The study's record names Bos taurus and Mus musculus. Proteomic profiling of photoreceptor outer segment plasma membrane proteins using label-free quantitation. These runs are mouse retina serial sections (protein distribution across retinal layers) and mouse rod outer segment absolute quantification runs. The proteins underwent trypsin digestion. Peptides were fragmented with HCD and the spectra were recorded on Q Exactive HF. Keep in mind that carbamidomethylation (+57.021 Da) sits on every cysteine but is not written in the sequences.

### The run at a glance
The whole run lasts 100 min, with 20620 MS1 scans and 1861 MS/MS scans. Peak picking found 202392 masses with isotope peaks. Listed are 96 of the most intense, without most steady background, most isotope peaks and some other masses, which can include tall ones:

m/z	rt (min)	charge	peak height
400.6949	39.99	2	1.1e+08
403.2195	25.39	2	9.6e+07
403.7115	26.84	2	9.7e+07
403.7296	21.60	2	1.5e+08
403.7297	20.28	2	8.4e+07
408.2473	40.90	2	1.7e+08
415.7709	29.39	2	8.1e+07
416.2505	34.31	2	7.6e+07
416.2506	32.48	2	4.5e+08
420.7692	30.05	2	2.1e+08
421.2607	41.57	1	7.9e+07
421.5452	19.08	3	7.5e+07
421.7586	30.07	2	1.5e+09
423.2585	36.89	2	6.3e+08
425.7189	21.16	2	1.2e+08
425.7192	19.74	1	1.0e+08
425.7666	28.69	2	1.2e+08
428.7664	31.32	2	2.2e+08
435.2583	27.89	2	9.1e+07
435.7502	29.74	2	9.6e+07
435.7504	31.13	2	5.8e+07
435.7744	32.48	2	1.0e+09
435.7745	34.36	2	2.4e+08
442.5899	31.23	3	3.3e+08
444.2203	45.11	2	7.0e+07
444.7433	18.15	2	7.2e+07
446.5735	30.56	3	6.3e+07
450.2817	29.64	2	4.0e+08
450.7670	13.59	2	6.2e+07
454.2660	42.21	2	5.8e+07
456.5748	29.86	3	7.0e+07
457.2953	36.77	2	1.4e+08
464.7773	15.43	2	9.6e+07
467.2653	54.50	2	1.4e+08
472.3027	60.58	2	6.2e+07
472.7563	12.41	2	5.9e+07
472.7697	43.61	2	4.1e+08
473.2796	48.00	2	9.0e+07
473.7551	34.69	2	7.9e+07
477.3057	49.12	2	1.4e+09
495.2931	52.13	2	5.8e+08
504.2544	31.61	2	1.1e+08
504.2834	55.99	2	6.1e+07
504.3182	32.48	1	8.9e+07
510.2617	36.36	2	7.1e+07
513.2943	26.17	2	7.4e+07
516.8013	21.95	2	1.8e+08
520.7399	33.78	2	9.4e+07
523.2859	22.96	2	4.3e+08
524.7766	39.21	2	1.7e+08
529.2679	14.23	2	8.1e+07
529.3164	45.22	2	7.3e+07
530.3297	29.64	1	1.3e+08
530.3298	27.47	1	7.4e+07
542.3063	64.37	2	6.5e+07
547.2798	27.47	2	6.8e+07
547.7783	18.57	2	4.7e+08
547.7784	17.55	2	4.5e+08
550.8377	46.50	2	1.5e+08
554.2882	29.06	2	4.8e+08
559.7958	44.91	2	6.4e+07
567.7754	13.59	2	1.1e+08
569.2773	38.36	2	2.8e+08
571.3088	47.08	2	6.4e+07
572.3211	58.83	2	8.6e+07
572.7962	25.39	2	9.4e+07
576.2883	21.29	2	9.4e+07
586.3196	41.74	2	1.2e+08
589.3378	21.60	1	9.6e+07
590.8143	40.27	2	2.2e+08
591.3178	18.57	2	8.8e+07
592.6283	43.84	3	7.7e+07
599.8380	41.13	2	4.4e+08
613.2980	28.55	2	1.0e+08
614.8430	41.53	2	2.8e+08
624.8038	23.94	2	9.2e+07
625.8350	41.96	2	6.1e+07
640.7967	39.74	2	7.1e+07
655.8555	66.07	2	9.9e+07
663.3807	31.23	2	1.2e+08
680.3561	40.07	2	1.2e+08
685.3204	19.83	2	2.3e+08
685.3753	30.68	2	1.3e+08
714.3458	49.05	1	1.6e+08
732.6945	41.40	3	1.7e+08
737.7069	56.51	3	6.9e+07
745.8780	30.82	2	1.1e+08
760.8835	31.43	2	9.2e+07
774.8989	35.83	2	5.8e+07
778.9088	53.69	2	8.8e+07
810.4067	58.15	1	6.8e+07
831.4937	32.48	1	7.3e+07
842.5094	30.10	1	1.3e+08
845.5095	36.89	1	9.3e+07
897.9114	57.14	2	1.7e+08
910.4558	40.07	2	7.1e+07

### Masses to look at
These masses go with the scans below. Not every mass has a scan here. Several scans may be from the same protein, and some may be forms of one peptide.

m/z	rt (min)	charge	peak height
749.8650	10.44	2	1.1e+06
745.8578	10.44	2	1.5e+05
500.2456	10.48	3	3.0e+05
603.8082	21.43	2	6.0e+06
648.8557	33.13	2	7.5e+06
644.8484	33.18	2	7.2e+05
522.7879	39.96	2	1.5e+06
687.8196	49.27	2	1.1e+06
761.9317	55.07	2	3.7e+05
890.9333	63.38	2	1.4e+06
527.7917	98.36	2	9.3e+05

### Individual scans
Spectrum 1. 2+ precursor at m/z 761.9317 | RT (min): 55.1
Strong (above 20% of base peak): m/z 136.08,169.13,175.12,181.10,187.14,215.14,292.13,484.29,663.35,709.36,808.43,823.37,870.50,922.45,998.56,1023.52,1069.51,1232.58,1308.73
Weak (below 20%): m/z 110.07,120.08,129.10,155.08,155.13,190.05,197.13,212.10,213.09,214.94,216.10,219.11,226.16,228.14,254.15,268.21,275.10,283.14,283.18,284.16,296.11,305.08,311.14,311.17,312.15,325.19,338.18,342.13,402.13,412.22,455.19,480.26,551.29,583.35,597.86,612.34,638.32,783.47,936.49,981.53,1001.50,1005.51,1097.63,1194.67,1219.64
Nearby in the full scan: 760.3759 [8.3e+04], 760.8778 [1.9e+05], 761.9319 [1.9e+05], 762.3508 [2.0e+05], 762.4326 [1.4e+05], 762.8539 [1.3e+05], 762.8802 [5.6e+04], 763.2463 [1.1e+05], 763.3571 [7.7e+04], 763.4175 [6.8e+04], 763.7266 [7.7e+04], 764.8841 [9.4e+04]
Annotation: 155.13 y1 +K(+8.01) | 268.21 y2 +L | 484.29 y4 +SE | 583.35 y5 +V | 783.47 y7 +SL | 870.50 y8 +S | 998.56 y9 +Q | 1097.63 y10 +V | 1308.73 y13 +GGP | 215.14 b2 +TL | 981.53 y9-17 | 197.13 b2-18 | 254.15 b3-18 | 311.17 b4-18 | 187.14 a2 | 212.10 int. GGP | 228.14 int. LGG | 325.19 int. PVQ | 412.22 int. PVQS | 612.34 int. PVQSSL
Plausible peptides:
1. TLGGPVQSSLVSELK(+8.01) (prob. 0.99)
From: Cadherin-related family member 1 (Cdhr1, Q8VHP6)

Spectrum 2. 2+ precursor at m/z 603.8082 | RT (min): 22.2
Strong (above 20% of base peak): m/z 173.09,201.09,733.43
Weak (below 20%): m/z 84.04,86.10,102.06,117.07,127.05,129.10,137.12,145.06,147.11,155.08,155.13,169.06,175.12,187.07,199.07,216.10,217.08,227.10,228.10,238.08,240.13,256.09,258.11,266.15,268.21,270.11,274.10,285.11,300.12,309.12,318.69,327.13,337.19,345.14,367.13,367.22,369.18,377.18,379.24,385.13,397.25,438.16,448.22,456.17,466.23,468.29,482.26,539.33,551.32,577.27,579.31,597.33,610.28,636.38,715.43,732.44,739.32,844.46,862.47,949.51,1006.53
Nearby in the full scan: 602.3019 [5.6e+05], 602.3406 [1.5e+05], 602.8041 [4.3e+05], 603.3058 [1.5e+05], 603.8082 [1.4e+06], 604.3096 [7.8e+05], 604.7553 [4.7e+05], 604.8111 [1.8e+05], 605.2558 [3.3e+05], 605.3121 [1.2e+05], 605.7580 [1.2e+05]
Annotation: 155.13 y1 +K(+8.01) | 268.21 y2 +L | 397.25 y3 +E | 468.29 y4 +A | 539.33 y5 +A | 636.38 y6 +P | 318.69 y6(2+) | 733.43 y7 +P | 367.22 y7(2+) | 862.47 y8 +E | 949.51 y9 +S | 1006.53 y10 +G | 201.09 b2 +AE | 258.11 b3 +G | 345.14 b4 +S | 739.32 b8 | 137.12 y1-18 | 379.24 y3-18 | 715.43 y7-18 | 844.46 y8-18 | 327.13 b4-18 | 456.17 b5-18 | 173.09 a2 | 117.07 int. GS-28 | 127.05 int. GS-18 | 145.06 int. GS | 169.06 int. EG-18 | 187.07 int. EG | 199.07 int. SE-18 | 217.08 int. SE | 227.10 int. EP | 240.13 int. PAA | 256.09 int. EGS-18 | 266.15 int. PPA | 274.10 int. EGS | 337.19 int. PPAA | 369.18 int. PAAE | 466.23 int. PPAAE | 482.26 int. PAAEL | 579.31 int. PPAAEL | 84.04 imm E-18 | 86.10 imm L/I | 102.06 imm E
Plausible peptides:
1. AEGSEPPAAELK(+8.01) (prob. 0.99)
From: Transmembrane protein 237 (Tmem237, Q3V0J1)

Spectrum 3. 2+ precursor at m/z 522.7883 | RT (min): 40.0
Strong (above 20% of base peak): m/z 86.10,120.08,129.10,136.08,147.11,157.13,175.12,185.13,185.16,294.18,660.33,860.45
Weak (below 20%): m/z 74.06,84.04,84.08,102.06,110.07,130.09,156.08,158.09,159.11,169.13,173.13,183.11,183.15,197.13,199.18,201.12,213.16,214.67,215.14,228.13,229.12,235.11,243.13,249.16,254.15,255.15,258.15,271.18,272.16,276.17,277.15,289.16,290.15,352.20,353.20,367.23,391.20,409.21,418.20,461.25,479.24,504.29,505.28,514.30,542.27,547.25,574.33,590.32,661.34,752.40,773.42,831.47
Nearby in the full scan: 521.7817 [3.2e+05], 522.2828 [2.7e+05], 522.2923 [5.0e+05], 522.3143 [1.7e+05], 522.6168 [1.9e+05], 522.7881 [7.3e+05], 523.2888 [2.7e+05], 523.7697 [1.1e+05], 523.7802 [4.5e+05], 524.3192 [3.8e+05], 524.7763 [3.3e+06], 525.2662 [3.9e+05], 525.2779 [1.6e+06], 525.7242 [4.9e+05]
Annotation: 175.12 y1 +R | 289.16 y2 +N | 418.20 y3 +E | 547.25 y4 +E | 660.33 y5 +L | 773.42 y6 +L | 860.45 y7 +S | 185.13 b2 +AL | 272.16 b3 +S | 158.09 y1-17 | 254.15 b3-18 | 367.23 b4-18 | 157.13 a2 | 84.04 imm E-18 | 86.10 imm L/I | 102.06 imm E
Plausible peptides:
1. ALSLLEENR (prob. 0.99)
From: Retinal-specific phospholipid-transporting ATPase ABCA4 (Abca4, O35600)

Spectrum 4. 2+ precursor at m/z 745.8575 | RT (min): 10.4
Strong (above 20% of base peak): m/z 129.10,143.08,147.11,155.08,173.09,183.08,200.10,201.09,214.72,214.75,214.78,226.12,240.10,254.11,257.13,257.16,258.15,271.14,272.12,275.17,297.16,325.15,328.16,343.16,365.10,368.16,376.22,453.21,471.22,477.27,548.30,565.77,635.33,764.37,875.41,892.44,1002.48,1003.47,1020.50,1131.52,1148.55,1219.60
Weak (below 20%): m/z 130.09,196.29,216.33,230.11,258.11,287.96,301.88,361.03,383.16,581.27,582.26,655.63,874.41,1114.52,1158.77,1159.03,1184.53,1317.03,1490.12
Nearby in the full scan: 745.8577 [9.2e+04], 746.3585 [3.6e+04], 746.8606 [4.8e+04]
Annotation: 147.11 y1 +K | 275.17 y2 +Q | 376.22 y3 +T | 477.27 y4 +T | 548.30 y5 +A | 635.33 y6 +S | 764.37 y7 +E | 892.44 y8 +Q | 1020.50 y9 +Q | 1148.55 y10 +Q | 1219.60 y11 +A | 201.09 b2 +EA | 272.12 b3 +A | 343.16 b4 +A | 471.22 b5 +Q | 129.10 y1-18 | 130.09 y1-17 | 257.16 y2-18 | 258.15 y2-17 | 874.41 y8-18 | 875.41 y8-17 | 1002.48 y9-18 | 1003.47 y9-17 | 1131.52 y10-17 | 565.77 y10-18(2+) | 183.08 b2-18 | 254.11 b3-18 | 325.15 b4-18 | 453.21 b5-18 | 581.27 b6-18 | 582.26 b6-17 | 173.09 a2 | 143.08 int. AA | 200.10 int. AQ | 230.11 int. TQ | 240.10 int. QE-18 | 257.13 int. QQ | 258.11 int. QE | 271.14 int. AAQ | 328.16 int. AQQ
Plausible peptides:
1. EAAAQQQESATTQK (prob. 0.99)
From: Rhodopsin (Rho, P15409)

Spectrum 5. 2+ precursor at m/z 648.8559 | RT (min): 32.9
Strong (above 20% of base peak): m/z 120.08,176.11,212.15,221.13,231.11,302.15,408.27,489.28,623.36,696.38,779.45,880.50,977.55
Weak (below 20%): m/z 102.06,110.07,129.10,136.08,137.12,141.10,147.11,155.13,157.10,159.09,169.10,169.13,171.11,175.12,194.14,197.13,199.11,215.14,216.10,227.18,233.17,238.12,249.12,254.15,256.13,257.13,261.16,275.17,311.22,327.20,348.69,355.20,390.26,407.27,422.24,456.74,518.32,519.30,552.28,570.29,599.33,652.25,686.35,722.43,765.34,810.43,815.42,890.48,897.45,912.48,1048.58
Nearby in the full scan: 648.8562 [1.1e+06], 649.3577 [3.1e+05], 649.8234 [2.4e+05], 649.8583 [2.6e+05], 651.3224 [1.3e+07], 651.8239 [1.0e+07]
Annotation: 155.13 y1 +K(+8.01) | 212.15 y2 +G | 311.22 y3 +V | 408.27 y4 +P | 623.36 y6 +SQ | 722.43 y7 +V | 779.45 y8 +G | 880.50 y9 +T | 977.55 y10 +P | 489.28 y10(2+) | 1048.58 y11 +A | 249.12 b2 +FT | 137.12 y1-18 | 194.14 y2-18 | 390.26 y4-18 | 519.30 y5-17 | 231.11 b2-18 | 302.15 b3-18 | 221.13 a2 | 129.10 int. GV-28 | 141.10 int. AP-28 | 157.10 int. GV | 169.10 int. AP | 169.13 int. PV-28 | 171.11 int. PT-28 | 197.13 int. PV | 199.11 int. PT | 216.10 int. SQ | 238.12 int. PTG-18 | 254.15 int. PVG | 256.13 int. PTG | 355.20 int. PTGV | 570.29 int. PTGVSQ | 120.08 imm F
Plausible peptides:
1. FTAPTGVSQPVGK(+8.01) (prob. 0.99)
From: Transmembrane protein 237 (Tmem237, Q3V0J1)

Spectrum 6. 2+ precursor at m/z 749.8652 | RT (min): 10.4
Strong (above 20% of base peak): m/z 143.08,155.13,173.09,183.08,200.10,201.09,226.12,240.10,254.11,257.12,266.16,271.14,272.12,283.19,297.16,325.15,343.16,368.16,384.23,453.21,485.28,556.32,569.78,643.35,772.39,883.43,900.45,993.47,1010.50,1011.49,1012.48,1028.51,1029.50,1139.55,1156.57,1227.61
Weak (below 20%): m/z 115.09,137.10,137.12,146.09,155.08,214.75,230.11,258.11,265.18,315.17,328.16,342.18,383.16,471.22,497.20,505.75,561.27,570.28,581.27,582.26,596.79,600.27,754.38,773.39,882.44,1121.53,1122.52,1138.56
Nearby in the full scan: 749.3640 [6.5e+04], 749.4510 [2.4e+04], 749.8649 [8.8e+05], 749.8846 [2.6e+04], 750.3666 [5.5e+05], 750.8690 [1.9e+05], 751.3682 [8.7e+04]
Against scan 4, this peptide measures about 8.02 Da heavier. Shared peaks include that scan's b2, b3, b4 and b5. Shifted by that mass: scan 4's y1 to 155.13, y2 to 283.19, y3 to 384.23, y4 to 485.28, y5 to 556.32.
Annotation: 155.13 y1 +K(+8.01) | 283.19 y2 +Q | 384.23 y3 +T | 485.28 y4 +T | 556.32 y5 +A | 643.35 y6 +S | 772.39 y7 +E | 900.45 y8 +Q | 1028.51 y9 +Q | 1156.57 y10 +Q | 1227.61 y11 +A | 201.09 b2 +EA | 272.12 b3 +A | 343.16 b4 +A | 471.22 b5 +Q | 137.12 y1-18 | 265.18 y2-18 | 266.16 y2-17 | 754.38 y7-18 | 882.44 y8-18 | 883.43 y8-17 | 1010.50 y9-18 | 1011.49 y9-17 | 505.75 y9-18(2+) | 1138.56 y10-18 | 1139.55 y10-17 | 569.78 y10-18(2+) | 570.28 y10-17(2+) | 183.08 b2-18 | 254.11 b3-18 | 325.15 b4-18 | 453.21 b5-18 | 581.27 b6-18 | 582.26 b6-17 | 173.09 a2 | 315.17 a4 | 115.09 int. AA-28 | 143.08 int. AA | 200.10 int. AQ | 230.11 int. TQ | 240.10 int. QE-18 | 257.12 int. QQ | 258.11 int. QE | 271.14 int. AAQ | 328.16 int. AQQ | 342.18 int. AAAQ
Plausible peptides:
1. EAAAQQQESATTQK(+8.01) (prob. 0.99)
From: Rhodopsin (Rho, P15409)

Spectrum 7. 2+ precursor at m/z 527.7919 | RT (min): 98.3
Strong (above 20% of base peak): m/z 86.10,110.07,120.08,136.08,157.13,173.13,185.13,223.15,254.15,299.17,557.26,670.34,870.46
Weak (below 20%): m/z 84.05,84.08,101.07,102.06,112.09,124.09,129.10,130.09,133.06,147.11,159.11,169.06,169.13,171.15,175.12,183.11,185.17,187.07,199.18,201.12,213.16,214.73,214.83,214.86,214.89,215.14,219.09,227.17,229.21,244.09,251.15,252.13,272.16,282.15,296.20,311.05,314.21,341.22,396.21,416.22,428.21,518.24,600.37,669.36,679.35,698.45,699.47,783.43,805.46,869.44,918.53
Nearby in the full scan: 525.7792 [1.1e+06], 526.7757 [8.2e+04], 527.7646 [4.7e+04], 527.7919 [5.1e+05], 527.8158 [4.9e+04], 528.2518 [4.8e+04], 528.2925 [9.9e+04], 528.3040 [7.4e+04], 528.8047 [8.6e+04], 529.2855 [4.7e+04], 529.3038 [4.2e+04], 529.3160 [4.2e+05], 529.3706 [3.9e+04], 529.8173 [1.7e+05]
Relative to scan 3, this peptide measures about 10.01 Da heavier. Shared peaks include scan 3's b2 and b3. Moved by the same mass: that scan's y2 to 299.17, y3 to 428.21, y4 to 557.26, y5 to 670.34, y6 to 783.43.
Annotation: 299.17 y2 +NR(+10.01) | 428.21 y3 +E | 557.26 y4 +E | 670.34 y5 +L | 783.43 y6 +L | 185.13 b2 +AL | 272.16 b3 +S | 870.46 b8 | 282.15 y2-17 | 254.15 b3-18 | 157.13 a2 | 173.13 int. LS-28 | 183.11 int. LS-18 | 199.18 int. LL-28 | 201.12 int. LS | 227.17 int. LL | 244.09 int. EN | 296.20 int. LSL-18 | 314.21 int. LSL | 84.05 imm E-18 | 86.10 imm L/I | 102.06 imm E
Plausible peptides:
1. ALSLLEENR(+10.01) (prob. 0.99)
From: Retinal-specific phospholipid-transporting ATPase ABCA4 (Abca4, O35600)

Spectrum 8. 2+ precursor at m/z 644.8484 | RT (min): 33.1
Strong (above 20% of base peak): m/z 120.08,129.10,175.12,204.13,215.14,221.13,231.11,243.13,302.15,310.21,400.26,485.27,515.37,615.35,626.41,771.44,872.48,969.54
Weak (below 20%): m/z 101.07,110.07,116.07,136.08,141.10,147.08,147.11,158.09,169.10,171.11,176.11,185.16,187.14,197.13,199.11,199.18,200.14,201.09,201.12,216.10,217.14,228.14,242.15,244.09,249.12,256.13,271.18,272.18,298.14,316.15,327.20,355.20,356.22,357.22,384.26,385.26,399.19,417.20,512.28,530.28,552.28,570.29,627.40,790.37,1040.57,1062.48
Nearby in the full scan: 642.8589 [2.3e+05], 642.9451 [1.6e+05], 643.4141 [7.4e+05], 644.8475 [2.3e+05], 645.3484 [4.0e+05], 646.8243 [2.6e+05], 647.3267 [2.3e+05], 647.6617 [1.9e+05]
Compared with scan 5, this peptide measures about 8.02 Da lighter. The peaks in common include that scan's b2. Moved by the same mass: that scan's y1 to 147.11, y2 to 204.13, y4 to 400.26, y6 to 615.35, y8 to 771.44.
Annotation: 147.11 y1 +K | 204.13 y2 +G | 400.26 y4 +PV | 615.35 y6 +SQ | 771.44 y8 +GV | 872.48 y9 +T | 969.54 y10 +P | 485.27 y10(2+) | 1040.57 y11 +A | 249.12 b2 +FT | 129.10 y1-18 | 512.28 y11-17(2+) | 231.11 b2-18 | 302.15 b3-18 | 221.13 a2 | 141.10 int. AP-28 | 169.10 int. AP | 171.11 int. PT-28 | 197.13 int. PV | 199.11 int. PT | 216.10 int. SQ | 256.13 int. PTG | 355.20 int. PTGV | 570.29 int. PTGVSQ | 101.07 imm Q | 120.08 imm F
Plausible peptides:
1. FTAPTGVSQPVGK (prob. 0.99)
From: Transmembrane protein 237 (Tmem237, Q3V0J1)

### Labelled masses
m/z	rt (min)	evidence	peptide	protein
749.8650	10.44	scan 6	EAAAQQQESATTQK(+8.01)	Rho
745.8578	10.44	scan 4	EAAAQQQESATTQK	Rho
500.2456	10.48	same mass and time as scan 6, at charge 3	EAAAQQQESATTQK(+8.01)	Rho
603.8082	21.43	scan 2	AEGSEPPAAELK(+8.01)	Tmem237
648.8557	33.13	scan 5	FTAPTGVSQPVGK(+8.01)	Tmem237
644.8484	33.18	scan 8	FTAPTGVSQPVGK	Tmem237
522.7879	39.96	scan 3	ALSLLEENR	Abca4
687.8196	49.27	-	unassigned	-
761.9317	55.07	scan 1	TLGGPVQSSLVSELK(+8.01)	Cdhr1
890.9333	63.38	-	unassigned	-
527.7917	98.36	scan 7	ALSLLEENR(+10.01)	Abca4

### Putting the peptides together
- Scans 2, 5 and 8: 2 peptides of Transmembrane protein 237 (Tmem237, Q3V0J1). These scans cover residues 85-96 and 188-200 of its 427 residues.